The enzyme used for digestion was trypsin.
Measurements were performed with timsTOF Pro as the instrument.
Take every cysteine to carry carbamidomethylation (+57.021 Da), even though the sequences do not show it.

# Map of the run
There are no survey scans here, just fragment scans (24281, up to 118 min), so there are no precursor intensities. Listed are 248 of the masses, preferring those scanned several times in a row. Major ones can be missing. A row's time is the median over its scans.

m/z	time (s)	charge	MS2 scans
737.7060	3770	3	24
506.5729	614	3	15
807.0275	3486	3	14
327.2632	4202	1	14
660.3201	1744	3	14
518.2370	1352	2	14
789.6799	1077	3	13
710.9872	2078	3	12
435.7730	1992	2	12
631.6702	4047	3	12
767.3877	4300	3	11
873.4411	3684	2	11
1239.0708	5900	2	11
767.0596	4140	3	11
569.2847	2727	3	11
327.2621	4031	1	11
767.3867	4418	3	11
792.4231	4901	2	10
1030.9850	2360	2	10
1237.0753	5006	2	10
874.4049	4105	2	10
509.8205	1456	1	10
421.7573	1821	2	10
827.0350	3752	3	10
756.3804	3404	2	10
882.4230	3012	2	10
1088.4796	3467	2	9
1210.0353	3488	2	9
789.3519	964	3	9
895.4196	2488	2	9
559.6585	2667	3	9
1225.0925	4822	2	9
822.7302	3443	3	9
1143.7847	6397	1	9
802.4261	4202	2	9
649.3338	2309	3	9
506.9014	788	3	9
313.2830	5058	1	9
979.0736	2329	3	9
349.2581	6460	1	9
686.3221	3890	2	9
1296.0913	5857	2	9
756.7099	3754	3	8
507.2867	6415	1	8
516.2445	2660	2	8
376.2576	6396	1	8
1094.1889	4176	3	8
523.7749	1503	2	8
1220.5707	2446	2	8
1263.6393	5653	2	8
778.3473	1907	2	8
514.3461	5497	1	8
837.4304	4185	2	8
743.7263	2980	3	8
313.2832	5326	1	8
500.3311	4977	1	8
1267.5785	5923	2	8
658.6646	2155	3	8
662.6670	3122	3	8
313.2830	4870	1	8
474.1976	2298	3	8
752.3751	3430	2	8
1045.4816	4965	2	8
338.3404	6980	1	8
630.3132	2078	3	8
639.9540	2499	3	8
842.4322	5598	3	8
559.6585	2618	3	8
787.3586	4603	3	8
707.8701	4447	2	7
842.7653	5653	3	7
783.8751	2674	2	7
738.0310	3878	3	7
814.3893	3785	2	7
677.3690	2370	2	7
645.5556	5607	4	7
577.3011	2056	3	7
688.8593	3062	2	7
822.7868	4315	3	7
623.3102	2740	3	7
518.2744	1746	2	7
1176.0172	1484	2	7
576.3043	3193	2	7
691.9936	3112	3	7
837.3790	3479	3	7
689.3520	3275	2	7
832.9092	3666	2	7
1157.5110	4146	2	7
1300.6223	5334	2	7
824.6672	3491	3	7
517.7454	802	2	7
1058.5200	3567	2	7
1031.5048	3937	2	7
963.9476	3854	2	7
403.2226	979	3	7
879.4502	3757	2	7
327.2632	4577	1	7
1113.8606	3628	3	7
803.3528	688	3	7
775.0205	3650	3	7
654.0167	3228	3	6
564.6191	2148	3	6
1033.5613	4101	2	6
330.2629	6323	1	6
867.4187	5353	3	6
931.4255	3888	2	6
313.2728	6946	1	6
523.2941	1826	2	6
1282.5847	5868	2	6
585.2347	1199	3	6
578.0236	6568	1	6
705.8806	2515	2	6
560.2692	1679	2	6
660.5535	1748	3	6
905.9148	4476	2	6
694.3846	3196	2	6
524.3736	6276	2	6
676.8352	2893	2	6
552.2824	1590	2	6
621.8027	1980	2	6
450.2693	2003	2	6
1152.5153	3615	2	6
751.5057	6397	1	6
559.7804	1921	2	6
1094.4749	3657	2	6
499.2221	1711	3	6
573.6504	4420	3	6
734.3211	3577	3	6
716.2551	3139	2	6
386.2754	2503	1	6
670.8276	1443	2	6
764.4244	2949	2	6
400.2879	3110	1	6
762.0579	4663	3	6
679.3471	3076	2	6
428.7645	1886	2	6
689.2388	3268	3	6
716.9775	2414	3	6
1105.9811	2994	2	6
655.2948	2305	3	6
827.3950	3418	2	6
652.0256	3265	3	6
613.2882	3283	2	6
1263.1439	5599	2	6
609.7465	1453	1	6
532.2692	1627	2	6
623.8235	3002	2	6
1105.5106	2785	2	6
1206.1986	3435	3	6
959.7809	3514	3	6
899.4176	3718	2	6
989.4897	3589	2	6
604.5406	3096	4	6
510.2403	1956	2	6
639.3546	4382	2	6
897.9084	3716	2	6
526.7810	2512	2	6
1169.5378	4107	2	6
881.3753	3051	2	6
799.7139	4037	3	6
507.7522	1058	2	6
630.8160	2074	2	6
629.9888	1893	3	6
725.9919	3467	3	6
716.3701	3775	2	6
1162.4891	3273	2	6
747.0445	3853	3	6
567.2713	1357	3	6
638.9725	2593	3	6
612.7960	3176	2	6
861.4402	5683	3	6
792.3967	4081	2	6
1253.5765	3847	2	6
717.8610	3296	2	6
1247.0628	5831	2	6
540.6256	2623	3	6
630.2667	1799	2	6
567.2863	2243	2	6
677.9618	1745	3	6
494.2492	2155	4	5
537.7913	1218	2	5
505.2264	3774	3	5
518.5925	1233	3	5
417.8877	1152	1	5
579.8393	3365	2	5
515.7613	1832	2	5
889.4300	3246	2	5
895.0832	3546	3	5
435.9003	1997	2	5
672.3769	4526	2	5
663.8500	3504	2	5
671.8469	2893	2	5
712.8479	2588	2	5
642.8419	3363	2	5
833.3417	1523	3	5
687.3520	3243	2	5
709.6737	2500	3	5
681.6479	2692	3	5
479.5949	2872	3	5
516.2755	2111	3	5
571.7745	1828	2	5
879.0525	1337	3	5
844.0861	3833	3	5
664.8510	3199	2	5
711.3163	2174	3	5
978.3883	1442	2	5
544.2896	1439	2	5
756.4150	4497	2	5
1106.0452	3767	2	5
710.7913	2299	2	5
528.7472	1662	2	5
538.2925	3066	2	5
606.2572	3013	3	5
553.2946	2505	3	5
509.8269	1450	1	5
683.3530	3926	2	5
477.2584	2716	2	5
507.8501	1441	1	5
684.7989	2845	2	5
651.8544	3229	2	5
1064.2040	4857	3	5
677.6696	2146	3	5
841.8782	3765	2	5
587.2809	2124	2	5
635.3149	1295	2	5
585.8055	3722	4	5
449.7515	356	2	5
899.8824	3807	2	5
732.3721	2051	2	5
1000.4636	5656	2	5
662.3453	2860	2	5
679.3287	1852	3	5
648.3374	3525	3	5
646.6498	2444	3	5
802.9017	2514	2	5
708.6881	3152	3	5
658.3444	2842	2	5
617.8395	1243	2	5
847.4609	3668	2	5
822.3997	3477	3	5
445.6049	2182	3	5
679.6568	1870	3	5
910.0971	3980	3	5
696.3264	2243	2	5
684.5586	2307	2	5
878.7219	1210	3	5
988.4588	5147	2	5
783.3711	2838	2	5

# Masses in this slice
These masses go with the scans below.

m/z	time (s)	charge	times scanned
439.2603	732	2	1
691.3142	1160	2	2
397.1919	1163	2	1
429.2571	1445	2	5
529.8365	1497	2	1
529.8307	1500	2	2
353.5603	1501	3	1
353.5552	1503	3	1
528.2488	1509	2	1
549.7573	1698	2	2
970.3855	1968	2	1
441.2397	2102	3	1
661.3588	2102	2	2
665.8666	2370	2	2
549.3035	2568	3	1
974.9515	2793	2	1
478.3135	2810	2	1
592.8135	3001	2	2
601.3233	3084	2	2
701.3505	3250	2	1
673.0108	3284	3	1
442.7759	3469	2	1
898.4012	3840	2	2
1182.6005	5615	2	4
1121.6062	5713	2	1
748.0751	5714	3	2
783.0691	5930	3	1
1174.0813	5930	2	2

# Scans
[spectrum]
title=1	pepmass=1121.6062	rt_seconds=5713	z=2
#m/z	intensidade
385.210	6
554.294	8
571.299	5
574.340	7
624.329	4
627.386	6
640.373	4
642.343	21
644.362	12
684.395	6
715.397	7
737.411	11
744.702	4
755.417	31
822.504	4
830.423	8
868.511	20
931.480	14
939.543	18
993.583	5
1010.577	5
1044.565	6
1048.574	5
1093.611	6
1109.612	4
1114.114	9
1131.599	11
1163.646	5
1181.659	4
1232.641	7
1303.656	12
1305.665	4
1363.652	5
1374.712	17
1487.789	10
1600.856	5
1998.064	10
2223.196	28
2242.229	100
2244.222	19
Peptide candidates:
1. LAESGLAIIAATSLTDAAQQAVK (confidence 99%)
Assignments: b8+ at 755.417; b7+ at 642.343; b9+ at 868.511; b10+ at 939.543; y14+ at 1374.712; y9+ at 931.480; y13+ at 1303.656; y6+ at 644.362; y11+ at 1131.599; b8-H2O+ at 737.411; y15+ at 1487.789; y8+ at 830.423; y7+ at 715.397; y12+ at 1232.641; y10+ at 1044.565; b12-H2O+ at 1093.611; b11+ at 1010.577; b6+ at 571.299; y16+ at 1600.856; b7-H2O+ at 624.329

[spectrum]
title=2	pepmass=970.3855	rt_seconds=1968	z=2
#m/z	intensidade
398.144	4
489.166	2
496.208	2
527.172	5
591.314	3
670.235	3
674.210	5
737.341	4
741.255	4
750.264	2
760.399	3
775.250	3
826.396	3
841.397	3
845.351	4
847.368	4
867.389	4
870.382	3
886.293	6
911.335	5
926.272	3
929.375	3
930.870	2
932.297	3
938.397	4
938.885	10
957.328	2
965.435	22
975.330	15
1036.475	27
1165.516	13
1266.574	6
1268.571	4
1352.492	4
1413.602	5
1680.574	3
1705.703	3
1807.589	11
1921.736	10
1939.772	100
Peptide candidates:
1. SM(diox)YEMTEAPMM(ox)TEVNK (confidence 30%)
2. SMYEM(diox)TEAPMM(ox)TEVNK (confidence 5%)
Assignments (best match): precursor+ at 1939.772; y9+ at 1036.475; y8+ at 965.435; b8+ at 975.330; y10+ at 1165.516; b7-H2O+ at 886.293; y11+ at 1266.574; b5+ at 674.210; y6+ at 737.341; y14++ at 845.351; b6+ at 775.250; b8-H2O+ at 957.328

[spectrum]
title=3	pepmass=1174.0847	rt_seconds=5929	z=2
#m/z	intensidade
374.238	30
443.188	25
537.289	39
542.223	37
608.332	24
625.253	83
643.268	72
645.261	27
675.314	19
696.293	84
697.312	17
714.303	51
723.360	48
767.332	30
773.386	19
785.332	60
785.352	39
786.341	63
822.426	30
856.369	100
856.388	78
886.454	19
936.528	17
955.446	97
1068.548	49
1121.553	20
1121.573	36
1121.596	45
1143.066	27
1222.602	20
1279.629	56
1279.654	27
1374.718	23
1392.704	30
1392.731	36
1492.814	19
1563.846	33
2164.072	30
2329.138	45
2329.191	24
Peptide candidates:
1. (pyro)-QAPDFTAAAVLGTGEIVDAYNLK (confidence 99%)
Assignments: b10+ at 955.446; b7-H2O+ at 696.293; b6-H2O+ at 625.253; b9+ at 856.388; b6+ at 643.268; b7+ at 714.303; b11+ at 1068.548; y6+ at 723.360; b8+ at 785.352; b5+ at 542.223; y13+ at 1392.731; y10+ at 1121.573; y3+ at 374.238; b8-H2O+ at 767.332; y7+ at 822.426; y12+ at 1279.654; y5+ at 608.332; y13-H2O+ at 1374.718; y11+ at 1222.602

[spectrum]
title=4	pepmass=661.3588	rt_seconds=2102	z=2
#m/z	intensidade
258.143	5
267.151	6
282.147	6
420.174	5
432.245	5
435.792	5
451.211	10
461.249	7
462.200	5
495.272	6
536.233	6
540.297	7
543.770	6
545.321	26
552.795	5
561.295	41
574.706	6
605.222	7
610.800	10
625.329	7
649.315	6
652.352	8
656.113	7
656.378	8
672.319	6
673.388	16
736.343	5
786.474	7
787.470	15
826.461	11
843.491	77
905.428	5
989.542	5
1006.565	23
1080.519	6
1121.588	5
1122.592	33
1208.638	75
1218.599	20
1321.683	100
Peptide candidates:
1. LSDYGLQLREK (confidence 99%)
Assignments: y7+ at 843.491; y10+ at 1208.638; y9++ at 561.295; y8+ at 1006.565; y5+ at 673.388; y7-NH3+ at 826.461; precursor-H2O++ at 652.352; y5-NH3+ at 656.378; y6+ at 786.474; b5+ at 536.233; b6+ at 649.315; y8-NH3++ at 495.272; y9+ at 1121.588; y2-H2O+ at 258.143; y9-NH3++ at 552.795; y8-NH3+ at 989.542

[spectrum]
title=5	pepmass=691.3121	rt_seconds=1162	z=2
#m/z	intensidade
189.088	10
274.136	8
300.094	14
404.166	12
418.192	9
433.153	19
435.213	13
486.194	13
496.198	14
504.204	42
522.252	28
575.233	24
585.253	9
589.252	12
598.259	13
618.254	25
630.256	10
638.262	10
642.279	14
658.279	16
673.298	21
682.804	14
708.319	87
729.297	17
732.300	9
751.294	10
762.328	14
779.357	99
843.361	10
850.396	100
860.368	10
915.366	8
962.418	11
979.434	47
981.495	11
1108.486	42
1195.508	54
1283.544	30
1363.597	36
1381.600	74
Peptide candidates:
1. VSSEEAAWSSNSK (confidence 99%)
Assignments: y8+ at 850.396; y7+ at 779.357; y6+ at 708.319; precursor+ at 1381.600; y11+ at 1195.508; y9+ at 979.434; y10+ at 1108.486; y5+ at 522.252; internal SSEE at 433.153; y7-NH3+ at 762.328; precursor-NH3++ at 682.804; y11++ at 598.259; y4+ at 435.213; y11-H2O++ at 589.252; y9-NH3+ at 962.418; b8+ at 860.368; y4-NH3+ at 418.192; b6-H2O+ at 585.253; b3+ at 274.136

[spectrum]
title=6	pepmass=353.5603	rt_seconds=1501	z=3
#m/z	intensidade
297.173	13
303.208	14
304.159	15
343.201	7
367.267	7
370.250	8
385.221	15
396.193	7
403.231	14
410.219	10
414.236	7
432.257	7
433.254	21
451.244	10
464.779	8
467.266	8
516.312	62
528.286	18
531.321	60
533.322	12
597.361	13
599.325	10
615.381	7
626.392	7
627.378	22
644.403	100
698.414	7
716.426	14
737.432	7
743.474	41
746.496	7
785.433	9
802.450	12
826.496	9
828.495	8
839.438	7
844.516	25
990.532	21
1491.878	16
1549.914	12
Peptide candidates:
1. TITVLVERK (confidence 90%)
Assignments: y5+ at 644.403; y4+ at 531.321; y6+ at 743.474; y7+ at 844.516; y5-NH3+ at 627.378; y2+ at 303.208; y7-H2O+ at 826.496; y3-H2O+ at 414.236; y5-H2O+ at 626.392; y3+ at 432.257

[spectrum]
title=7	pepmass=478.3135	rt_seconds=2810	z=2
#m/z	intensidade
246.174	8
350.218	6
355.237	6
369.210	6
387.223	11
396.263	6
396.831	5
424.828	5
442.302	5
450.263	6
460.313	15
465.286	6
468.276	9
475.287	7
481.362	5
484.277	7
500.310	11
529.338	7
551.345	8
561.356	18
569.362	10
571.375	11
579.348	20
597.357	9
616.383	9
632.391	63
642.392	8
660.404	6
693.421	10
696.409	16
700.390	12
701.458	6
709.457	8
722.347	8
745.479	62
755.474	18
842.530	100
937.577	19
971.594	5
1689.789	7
Peptide candidates:
1. LPIATTIVK (confidence 99%)
Assignments: y8+ at 842.530; y6+ at 632.391; y7+ at 745.479; b6-H2O+ at 579.348; y5+ at 561.356; y4+ at 460.313; internal IATT at 387.223; a6+ at 569.362; b6+ at 597.357; internal PIATT at 484.277; y4-H2O+ at 442.302

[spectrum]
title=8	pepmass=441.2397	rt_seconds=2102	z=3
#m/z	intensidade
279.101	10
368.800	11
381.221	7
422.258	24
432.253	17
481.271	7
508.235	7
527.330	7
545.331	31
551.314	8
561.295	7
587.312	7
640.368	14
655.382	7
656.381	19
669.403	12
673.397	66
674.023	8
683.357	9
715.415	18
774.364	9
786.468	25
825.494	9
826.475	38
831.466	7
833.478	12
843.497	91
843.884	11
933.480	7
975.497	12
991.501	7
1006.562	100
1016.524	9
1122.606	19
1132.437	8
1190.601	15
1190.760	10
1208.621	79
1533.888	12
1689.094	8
Same neutral mass as scan 4, in a different charge state and at about the same time. Recurring here: scan 4's y5+, y6+, y7+, y8+, y9++ and y10+.
Peptide candidates:
1. LSDYGLQLREK (confidence 99%)
Assignments: y8+ at 1006.562; y7+ at 843.497; y10+ at 1208.621; y5+ at 673.397; y7-NH3+ at 826.475; y4+ at 545.331; y6+ at 786.468; y7++ at 422.258; y5-NH3+ at 656.381; y3+ at 432.253; y10-H2O+ at 1190.601; y7-H2O+ at 825.494; y9++ at 561.295; y5-H2O+ at 655.382; y4-H2O+ at 527.330

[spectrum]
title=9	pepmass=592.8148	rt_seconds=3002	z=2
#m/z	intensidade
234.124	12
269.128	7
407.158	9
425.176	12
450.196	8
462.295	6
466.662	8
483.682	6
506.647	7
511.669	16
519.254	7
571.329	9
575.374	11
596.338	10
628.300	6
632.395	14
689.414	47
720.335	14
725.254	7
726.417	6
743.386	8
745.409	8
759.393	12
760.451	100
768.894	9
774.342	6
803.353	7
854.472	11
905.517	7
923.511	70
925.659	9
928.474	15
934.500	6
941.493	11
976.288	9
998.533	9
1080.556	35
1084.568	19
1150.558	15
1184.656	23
Peptide candidates:
1. NFYAGGLTTIK (confidence 99%)
Assignments: y8+ at 760.451; y9+ at 923.511; y7+ at 689.414; y6+ at 632.395; b3+ at 425.176; a2+ at 234.124; y5+ at 575.374; y9-H2O+ at 905.517; y4+ at 462.295

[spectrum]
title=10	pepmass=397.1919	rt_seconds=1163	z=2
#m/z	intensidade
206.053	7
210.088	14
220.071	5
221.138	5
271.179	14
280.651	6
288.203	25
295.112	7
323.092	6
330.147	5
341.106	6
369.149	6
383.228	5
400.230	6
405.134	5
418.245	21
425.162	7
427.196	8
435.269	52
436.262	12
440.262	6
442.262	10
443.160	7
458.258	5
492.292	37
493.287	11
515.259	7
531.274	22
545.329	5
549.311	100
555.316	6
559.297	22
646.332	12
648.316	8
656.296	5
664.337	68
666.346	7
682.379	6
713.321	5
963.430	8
Peptide candidates:
1. EDGGFIR (confidence 99%)
Assignments: y5+ at 549.311; y6+ at 664.337; y3+ at 435.269; y4+ at 492.292; y2+ at 288.203; y3-NH3+ at 418.245; y6-H2O+ at 646.332; b4-H2O+ at 341.106

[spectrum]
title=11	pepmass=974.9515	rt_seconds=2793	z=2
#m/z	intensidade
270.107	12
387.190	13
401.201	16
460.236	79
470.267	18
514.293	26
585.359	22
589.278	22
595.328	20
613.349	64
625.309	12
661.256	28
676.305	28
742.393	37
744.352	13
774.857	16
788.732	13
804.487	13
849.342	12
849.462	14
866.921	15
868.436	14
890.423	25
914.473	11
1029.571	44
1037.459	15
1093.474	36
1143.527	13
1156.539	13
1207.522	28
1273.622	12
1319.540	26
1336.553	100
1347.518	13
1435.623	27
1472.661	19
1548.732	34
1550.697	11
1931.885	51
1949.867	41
Peptide candidates:
1. DTALLVENGM(ox)NVSEPSEK (confidence 99%)
Assignments: y12+ at 1336.553; y4+ at 460.236; b6+ at 613.349; b7+ at 742.393; y10+ at 1093.474; y14+ at 1548.732; y11+ at 1207.522; y6+ at 676.305; y13+ at 1435.623; b5+ at 514.293; y12-NH3+ at 1319.540; a6+ at 585.359; y5+ at 589.278; b14-NH3+ at 1472.661; b4+ at 401.201; y14++ at 774.857; y16++ at 866.921; b11-H2O+ at 1156.539; b12+ at 1273.622; b3-H2O+ at 270.107

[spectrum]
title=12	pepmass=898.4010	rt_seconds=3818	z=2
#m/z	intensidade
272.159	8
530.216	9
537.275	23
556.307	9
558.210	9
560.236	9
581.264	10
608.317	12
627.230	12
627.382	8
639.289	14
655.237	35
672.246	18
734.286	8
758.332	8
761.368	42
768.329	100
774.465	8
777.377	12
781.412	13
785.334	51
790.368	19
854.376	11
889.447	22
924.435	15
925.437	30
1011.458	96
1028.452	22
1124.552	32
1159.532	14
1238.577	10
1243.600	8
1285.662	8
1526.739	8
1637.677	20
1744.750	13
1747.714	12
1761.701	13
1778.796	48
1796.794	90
Peptide candidates:
1. CGGPWNISGVCASQFR (confidence 99%)
Assignments: y6+ at 768.329; y9+ at 1011.458; b7+ at 785.334; y13++ at 761.368; b6-NH3+ at 655.237; y10+ at 1124.552; y4+ at 537.275; b10+ at 1028.452; b6+ at 672.246; y8+ at 924.435; y5+ at 608.317; b8-H2O+ at 854.376; y11+ at 1238.577; a5+ at 530.216; b5+ at 558.210

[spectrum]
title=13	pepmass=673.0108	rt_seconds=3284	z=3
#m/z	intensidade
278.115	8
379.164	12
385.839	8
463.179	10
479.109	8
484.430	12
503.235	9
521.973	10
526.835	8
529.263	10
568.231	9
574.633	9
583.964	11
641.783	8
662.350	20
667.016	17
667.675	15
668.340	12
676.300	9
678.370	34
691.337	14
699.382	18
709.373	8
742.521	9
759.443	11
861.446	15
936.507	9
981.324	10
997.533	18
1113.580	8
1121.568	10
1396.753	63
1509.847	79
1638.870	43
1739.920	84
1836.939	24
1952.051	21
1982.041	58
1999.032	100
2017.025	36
Peptide candidates:
1. YNTEIASLQHTAGNITGVK (confidence 90%)
Assignments: y17+ at 1739.920; y15+ at 1509.847; y14+ at 1396.753; y16+ at 1638.870; y18-NH3+ at 1836.939; y10+ at 997.533; precursor-H2O+++ at 667.016; y17-H2O++ at 861.446; b3+ at 379.164; y8+ at 759.443; b2+ at 278.115

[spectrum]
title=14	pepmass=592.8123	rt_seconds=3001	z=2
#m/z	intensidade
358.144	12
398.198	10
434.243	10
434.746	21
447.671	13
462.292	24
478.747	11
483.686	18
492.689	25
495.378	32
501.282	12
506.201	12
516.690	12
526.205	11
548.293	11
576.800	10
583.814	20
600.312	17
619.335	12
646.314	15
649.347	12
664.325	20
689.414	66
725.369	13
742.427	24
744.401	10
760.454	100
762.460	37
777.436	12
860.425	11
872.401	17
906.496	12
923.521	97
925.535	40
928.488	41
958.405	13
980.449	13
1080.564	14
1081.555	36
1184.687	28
Same precursor as scan 9 and at about the same time. The peaks in common include scan 9's y4+, y7+, y8+ and y9+.
Peptide candidates:
1. NFYAGGLTTIK (confidence 90%)
Assignments: y8+ at 760.454; y9+ at 923.521; y7+ at 689.414; y4+ at 462.292; precursor-H2O++ at 583.814; y9-NH3+ at 906.496

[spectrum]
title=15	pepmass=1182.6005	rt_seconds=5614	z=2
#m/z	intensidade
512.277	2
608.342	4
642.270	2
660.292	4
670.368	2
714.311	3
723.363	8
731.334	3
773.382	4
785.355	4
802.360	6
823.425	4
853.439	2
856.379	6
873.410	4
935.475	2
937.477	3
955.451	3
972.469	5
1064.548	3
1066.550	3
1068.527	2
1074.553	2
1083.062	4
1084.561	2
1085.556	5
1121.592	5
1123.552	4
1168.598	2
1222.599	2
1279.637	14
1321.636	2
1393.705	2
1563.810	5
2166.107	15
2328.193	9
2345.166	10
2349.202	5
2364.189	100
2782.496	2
Relative to scan 3, this peptide measures about 17.03 Da heavier. Recurring here: scan 3's y5+, y6+, y10+ and y12+. Shifted by that mass: scan 3's b6+ to 660.292, b7+ to 731.334, b9+ to 873.410, b10+ to 972.469, b11+ to 1085.556.
Peptide candidates:
1. QAPDFTAAAVLGTGEIVDAYNLK (confidence 99%)
Assignments: precursor+ at 2364.189; y12+ at 1279.637; y6+ at 723.363; b8+ at 802.360; b9-NH3+ at 856.379; b11+ at 1085.556; y10+ at 1121.592; b10+ at 972.469; b9+ at 873.410; y21++ at 1083.062; b8-NH3+ at 785.355; y5+ at 608.342; b6+ at 660.292; b7-NH3+ at 714.311; b7+ at 731.334; y9+ at 1064.548; b10-NH3+ at 955.451; b11-NH3+ at 1068.527; y21-NH3++ at 1074.553

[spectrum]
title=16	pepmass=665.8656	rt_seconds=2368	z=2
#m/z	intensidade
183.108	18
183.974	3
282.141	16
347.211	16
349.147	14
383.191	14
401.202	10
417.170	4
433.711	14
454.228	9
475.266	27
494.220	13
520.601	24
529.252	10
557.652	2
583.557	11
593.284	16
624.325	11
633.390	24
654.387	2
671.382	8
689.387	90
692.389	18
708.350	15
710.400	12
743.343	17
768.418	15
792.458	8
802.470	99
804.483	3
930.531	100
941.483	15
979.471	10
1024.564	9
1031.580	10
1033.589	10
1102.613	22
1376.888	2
Peptide candidates:
1. EVATQLTLQTAR (confidence 99%)
Assignments: y8+ at 930.531; y7+ at 802.470; y6+ at 689.387; y4+ at 475.266; y10+ at 1102.613; b3-H2O+ at 282.141; b4-H2O+ at 383.191; b6-H2O+ at 624.325; y9+ at 1031.580; b5+ at 529.252; b4+ at 401.202; y6-H2O+ at 671.382

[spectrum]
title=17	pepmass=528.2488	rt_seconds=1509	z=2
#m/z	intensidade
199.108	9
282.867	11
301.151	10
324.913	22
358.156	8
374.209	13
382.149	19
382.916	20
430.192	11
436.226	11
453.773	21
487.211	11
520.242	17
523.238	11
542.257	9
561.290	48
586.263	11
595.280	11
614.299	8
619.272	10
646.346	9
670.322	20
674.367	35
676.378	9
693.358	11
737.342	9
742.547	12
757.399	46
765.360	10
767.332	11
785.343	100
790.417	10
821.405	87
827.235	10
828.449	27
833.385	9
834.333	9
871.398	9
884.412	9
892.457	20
Peptide candidates:
1. YAM(ox)IIEDGK (confidence 90%)
Assignments: y7+ at 821.405; y5+ at 561.290; y6+ at 674.367; y8-CH4SO+ at 828.449; y8+ at 892.457; b3+ at 382.149; internal M(ox)II at 374.209; y4-H2O+ at 430.192; y3-H2O+ at 301.151; b6+ at 737.342

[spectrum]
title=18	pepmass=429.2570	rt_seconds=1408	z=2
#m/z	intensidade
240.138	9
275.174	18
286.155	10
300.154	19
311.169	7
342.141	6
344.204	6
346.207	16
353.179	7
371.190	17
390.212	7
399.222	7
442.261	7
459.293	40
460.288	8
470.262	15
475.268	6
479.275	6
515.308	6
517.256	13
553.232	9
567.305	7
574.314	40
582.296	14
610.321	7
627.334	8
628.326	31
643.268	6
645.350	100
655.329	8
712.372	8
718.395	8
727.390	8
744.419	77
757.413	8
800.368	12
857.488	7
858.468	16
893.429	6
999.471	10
Peptide candidates:
1. LVADLAQK (confidence 99%)
Assignments: y6+ at 645.350; y7+ at 744.419; y4+ at 459.293; y5+ at 574.314; y6-NH3+ at 628.326; internal ADL at 300.154; y2+ at 275.174; internal ADLA at 371.190; y3+ at 346.207; y7-NH3+ at 727.390; y6-H2O+ at 627.334; b4+ at 399.222; y4-NH3+ at 442.261

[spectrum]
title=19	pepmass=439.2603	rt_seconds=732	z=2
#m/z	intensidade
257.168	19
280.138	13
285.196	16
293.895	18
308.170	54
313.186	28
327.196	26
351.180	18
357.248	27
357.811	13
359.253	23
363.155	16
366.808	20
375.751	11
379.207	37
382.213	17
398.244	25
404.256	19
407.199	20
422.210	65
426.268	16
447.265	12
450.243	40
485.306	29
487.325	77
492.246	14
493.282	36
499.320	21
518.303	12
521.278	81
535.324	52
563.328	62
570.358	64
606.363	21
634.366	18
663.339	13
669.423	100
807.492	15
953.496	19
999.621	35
Peptide candidates:
1. AHVAAALPK (confidence 99%)
Assignments: y7+ at 669.423; b6+ at 521.278; y6+ at 570.358; b3+ at 308.170; b5+ at 450.243; b4+ at 379.207; a6+ at 493.282; internal VAAA at 313.186; y3+ at 357.248; y5+ at 499.320; b7+ at 634.366

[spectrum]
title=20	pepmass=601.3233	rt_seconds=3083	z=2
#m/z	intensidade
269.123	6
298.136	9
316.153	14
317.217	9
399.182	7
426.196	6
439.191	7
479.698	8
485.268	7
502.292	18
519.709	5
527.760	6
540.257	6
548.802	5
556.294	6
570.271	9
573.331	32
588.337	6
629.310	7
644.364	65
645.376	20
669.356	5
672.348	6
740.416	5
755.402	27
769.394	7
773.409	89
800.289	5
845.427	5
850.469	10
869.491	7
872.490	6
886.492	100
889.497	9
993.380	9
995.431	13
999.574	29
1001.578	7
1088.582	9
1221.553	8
Peptide candidates:
1. DSILEAANAGIK (confidence 99%)
Assignments: y9+ at 886.492; y8+ at 773.409; y7+ at 644.364; y6+ at 573.331; y10+ at 999.574; y8-H2O+ at 755.402; y5+ at 502.292; b3-H2O+ at 298.136; y3+ at 317.217; b6+ at 629.310; y5-NH3+ at 485.268; b5-H2O+ at 540.257

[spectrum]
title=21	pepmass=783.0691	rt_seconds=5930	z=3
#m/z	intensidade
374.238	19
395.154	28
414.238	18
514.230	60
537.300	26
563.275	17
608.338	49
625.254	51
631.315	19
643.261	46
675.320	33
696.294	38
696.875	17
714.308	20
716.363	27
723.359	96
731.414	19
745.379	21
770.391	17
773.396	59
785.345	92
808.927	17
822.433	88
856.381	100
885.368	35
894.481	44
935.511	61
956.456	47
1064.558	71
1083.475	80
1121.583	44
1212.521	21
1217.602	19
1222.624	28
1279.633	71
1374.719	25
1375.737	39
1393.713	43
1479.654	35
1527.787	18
Same neutral mass as scan 3, in a different charge state and at about the same time. The peaks in common include scan 3's b9+, y3+, y5+, y6+, y7+, y10+, y11+ and y12+.
Peptide candidates:
1. (pyro)-QAPDFTAAAVLGTGEIVDAYNLK (confidence 99%)
Assignments: b9+ at 856.381; y6+ at 723.359; b8+ at 785.345; y7+ at 822.433; y9+ at 1064.558; y12+ at 1279.633; y8+ at 935.511; b6-H2O+ at 625.254; y5+ at 608.338; b6+ at 643.261; y10+ at 1121.583; y18-H2O++ at 894.481; b7-H2O+ at 696.294; b4+ at 395.154; y11+ at 1222.624; y4+ at 537.300; y13-H2O+ at 1374.719; b7+ at 714.308; y3+ at 374.238; y12-H2O++ at 631.315; y16-NH3++ at 808.927; y13++ at 696.875

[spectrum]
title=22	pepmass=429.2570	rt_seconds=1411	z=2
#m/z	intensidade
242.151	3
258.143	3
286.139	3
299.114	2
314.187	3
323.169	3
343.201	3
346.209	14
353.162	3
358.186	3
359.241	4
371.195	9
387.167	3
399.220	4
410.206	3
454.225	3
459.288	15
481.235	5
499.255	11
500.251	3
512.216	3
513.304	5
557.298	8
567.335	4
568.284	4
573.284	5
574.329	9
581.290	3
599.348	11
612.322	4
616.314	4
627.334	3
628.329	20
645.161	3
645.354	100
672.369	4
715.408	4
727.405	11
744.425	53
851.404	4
Same precursor as scan 18 and at about the same time. Shared peaks include scan 18's b4+, y3+, y4+, y6+ and y7+.
Peptide candidates:
1. LVADLAQK (confidence 99%)
Assignments: y6+ at 645.354; y7+ at 744.425; y6-NH3+ at 628.329; y4+ at 459.288; y3+ at 346.209; y7-NH3+ at 727.405; y5+ at 574.329; y5-NH3+ at 557.298; b4+ at 399.220; y2-NH3+ at 258.143; internal VAD at 286.139; y6-H2O+ at 627.334

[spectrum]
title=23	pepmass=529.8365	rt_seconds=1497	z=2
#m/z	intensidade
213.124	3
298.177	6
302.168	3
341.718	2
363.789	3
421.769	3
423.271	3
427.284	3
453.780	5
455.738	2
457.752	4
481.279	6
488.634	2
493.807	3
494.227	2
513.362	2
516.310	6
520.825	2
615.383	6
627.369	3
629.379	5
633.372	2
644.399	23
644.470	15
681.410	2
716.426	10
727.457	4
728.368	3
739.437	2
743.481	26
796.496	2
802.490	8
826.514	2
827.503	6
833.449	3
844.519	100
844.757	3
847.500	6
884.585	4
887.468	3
The same neutral mass as scan 6, in a different charge state and at about the same time. Recurring here: that scan's y5+, y6+ and y7+.
Peptide candidates:
1. TITVLVERK (confidence 90%)
Assignments: y7+ at 844.519; y6+ at 743.481; y5+ at 644.399; b3-H2O+ at 298.177; y7-NH3+ at 827.503; precursor-H2O++ at 520.825; y7-H2O+ at 826.514

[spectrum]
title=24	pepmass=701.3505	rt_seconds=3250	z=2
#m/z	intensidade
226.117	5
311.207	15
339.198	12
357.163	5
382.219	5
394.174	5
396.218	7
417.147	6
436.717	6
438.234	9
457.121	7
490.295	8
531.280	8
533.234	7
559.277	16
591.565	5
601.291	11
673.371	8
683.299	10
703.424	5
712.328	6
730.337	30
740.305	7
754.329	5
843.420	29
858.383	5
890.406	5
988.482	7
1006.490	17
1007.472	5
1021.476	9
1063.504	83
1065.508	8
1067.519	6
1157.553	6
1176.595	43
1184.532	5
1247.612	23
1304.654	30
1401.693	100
Peptide candidates:
1. PGAIGYIEYGYAK (confidence 99%)
Assignments: precursor+ at 1401.693; y9+ at 1063.504; y10+ at 1176.595; y12+ at 1304.654; y6+ at 730.337; y7+ at 843.420; y11+ at 1247.612; y8+ at 1006.490; b6+ at 559.277; a4+ at 311.207; b4+ at 339.198; y5+ at 601.291; y4+ at 438.234; b10+ at 1021.476; b5+ at 396.218; y8-H2O+ at 988.482; y6-H2O+ at 712.328; b11+ at 1184.532; b3+ at 226.117; y6-NH3++ at 357.163

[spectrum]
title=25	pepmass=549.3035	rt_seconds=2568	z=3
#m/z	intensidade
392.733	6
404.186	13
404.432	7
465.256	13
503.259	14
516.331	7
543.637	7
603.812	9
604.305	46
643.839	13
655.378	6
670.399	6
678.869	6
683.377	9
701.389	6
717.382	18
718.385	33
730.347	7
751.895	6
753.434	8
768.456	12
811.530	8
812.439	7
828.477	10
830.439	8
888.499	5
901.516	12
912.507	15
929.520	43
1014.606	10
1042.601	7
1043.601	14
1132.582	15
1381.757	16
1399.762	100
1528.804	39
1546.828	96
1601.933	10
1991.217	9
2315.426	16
Peptide candidates:
1. VFLRPGTGTITVNDR (confidence 99%)
Assignments: y13+ at 1399.762; y14+ at 1546.828; y5+ at 604.305; b9+ at 929.520; y14-H2O+ at 1528.804; y6+ at 717.382; y13-H2O+ at 1381.757; b9-NH3+ at 912.507; y4+ at 503.259; b9++ at 465.256; y12++ at 643.839; y3+ at 404.186; a10+ at 1014.606; b8+ at 828.477; b7-H2O+ at 753.434; b4+ at 516.331; precursor-NH3+++ at 543.637; b10+ at 1042.601; b6+ at 670.399

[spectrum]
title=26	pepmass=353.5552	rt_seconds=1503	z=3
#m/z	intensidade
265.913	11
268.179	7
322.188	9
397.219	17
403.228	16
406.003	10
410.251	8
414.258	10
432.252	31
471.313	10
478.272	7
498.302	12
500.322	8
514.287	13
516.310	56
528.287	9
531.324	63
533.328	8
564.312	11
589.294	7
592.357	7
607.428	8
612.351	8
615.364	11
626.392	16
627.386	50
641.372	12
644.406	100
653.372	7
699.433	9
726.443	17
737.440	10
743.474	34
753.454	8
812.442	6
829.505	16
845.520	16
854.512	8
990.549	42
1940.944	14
The same precursor as scan 6 and at about the same time. Shared peaks include that scan's y3+, y4+, y5+ and y6+.
Peptide candidates:
1. TITVLVERK (confidence 99%)
Assignments: y5+ at 644.406; y4+ at 531.324; y5-NH3+ at 627.386; y6+ at 743.474; y3+ at 432.252; y6-NH3+ at 726.443; y5-H2O+ at 626.392; internal LVER at 498.302; y7-NH3++ at 414.258

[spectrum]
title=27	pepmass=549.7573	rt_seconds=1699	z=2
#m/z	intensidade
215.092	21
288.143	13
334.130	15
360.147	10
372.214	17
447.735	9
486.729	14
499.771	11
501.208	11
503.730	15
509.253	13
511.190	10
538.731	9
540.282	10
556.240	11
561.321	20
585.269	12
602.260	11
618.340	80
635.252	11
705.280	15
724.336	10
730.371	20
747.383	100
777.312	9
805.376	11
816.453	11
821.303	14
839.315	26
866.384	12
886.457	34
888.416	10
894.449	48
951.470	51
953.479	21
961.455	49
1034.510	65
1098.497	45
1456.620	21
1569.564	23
Peptide candidates:
1. M(ox)GFEGTAEIK (confidence 99%)
Assignments: y7+ at 747.383; y6+ at 618.340; y9+ at 951.470; y8+ at 894.449; precursor+ at 1098.497; b8+ at 839.315; y5+ at 561.321; y3-NH3+ at 372.214; b8-H2O+ at 821.303

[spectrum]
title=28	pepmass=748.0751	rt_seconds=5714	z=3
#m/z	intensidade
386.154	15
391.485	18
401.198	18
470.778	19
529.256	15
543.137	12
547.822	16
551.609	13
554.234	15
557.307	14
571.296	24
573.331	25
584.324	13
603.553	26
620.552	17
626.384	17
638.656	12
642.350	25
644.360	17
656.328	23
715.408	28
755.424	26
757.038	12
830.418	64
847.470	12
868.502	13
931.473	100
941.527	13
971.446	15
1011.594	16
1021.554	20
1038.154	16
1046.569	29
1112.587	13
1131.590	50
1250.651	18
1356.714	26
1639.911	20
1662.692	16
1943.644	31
The same neutral mass as scan 1, in a different charge state and at about the same time. Shared peaks include that scan's b7+, b8+, b9+, y6+, y7+, y8+, y9+ and y11+.
Peptide candidates:
1. LAESGLAIIAATSLTDAAQQAVK (confidence 90%)
Assignments: y9+ at 931.473; y8+ at 830.418; y11+ at 1131.590; y7+ at 715.408; b8+ at 755.424; y14-H2O+ at 1356.714; y5+ at 573.331; b7+ at 642.350; b6+ at 571.296; b4+ at 401.198; y6+ at 644.360; b9+ at 868.502

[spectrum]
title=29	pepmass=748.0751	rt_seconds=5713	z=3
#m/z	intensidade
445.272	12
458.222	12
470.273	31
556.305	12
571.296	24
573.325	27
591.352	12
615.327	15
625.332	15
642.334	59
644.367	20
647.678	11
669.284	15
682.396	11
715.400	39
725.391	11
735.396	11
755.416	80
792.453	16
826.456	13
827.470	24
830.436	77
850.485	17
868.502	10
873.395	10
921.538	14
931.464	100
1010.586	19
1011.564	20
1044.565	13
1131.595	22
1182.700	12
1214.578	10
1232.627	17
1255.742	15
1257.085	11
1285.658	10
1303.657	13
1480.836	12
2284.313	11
The same precursor as scan 28 and at about the same time. Shared peaks include that scan's b8+, b9+, y5+, y6+, y7+, y8+, y9+ and y11+.
Peptide candidates:
1. LAESGLAIIAATSLTDAAQQAVK (confidence 99%)
Assignments: y9+ at 931.464; b8+ at 755.416; y8+ at 830.436; b7+ at 642.334; y7+ at 715.400; y5+ at 573.325; b6+ at 571.296; y17-H2O++ at 827.470; y11+ at 1131.595; y6+ at 644.367; b11+ at 1010.586; b9-H2O+ at 850.485; y12+ at 1232.627; y19++ at 921.538; y13+ at 1303.657; y10+ at 1044.565; y4+ at 445.272; y5-NH3+ at 556.305; b5+ at 458.222; y15-H2O++ at 735.396; y13-H2O+ at 1285.658; b9+ at 868.502

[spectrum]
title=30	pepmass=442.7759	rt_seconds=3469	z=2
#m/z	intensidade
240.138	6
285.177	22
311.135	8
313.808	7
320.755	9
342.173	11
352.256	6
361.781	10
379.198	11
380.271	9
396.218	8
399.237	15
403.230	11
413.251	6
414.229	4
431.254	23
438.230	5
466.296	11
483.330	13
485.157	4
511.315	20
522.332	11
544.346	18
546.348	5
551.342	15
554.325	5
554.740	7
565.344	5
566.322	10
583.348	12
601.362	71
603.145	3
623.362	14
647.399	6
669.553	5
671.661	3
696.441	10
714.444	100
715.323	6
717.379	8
Peptide candidates:
1. GILGINIGK (confidence 98%)
Assignments: y7+ at 714.444; y6+ at 601.362; y4+ at 431.254; y5+ at 544.346; y4-H2O+ at 413.251; y4-NH3+ at 414.229

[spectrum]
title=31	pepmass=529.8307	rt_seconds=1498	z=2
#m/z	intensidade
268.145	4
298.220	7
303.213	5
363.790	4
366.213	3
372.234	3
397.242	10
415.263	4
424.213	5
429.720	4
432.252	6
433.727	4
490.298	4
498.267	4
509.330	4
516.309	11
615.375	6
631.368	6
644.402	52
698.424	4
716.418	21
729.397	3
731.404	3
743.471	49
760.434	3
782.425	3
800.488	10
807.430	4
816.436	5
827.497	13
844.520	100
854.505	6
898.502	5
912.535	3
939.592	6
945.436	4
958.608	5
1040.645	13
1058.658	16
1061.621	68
Same neutral mass as scan 26, in a different charge state and at about the same time. Shared peaks include that scan's y3+, y5+ and y6+.
Peptide candidates:
1. TITVLVERK (confidence 99%)
Assignments: y7+ at 844.520; y5+ at 644.402; y6+ at 743.471; y7-NH3+ at 827.497; b4-H2O+ at 397.242; y3+ at 432.252; y8-H2O+ at 939.592; y2+ at 303.213; y6++ at 372.234; b8+ at 912.535

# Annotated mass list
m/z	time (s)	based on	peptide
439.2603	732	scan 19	AHVAAALPK
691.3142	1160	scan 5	VSSEEAAWSSNSK
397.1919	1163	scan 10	EDGGFIR
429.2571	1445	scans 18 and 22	LVADLAQK
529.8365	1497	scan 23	TITVLVERK
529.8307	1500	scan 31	TITVLVERK
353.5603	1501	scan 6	TITVLVERK
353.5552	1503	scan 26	TITVLVERK
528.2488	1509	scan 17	YAM(ox)IIEDGK
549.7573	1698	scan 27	M(ox)GFEGTAEIK
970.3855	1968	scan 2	SM(diox)YEMTEAPMM(ox)TEVNK (only a guess)
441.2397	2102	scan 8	LSDYGLQLREK
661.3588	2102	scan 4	LSDYGLQLREK
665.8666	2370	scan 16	EVATQLTLQTAR
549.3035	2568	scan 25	VFLRPGTGTITVNDR
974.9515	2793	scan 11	DTALLVENGM(ox)NVSEPSEK
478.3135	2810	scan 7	LPIATTIVK
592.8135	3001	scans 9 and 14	NFYAGGLTTIK
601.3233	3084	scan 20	DSILEAANAGIK
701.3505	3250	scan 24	PGAIGYIEYGYAK
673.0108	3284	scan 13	YNTEIASLQHTAGNITGVK
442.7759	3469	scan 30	GILGINIGK
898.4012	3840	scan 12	CGGPWNISGVCASQFR
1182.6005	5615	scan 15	QAPDFTAAAVLGTGEIVDAYNLK
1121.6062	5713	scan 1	LAESGLAIIAATSLTDAAQQAVK
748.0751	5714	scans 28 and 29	LAESGLAIIAATSLTDAAQQAVK
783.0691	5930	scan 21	(pyro)-QAPDFTAAAVLGTGEIVDAYNLK
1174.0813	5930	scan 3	(pyro)-QAPDFTAAAVLGTGEIVDAYNLK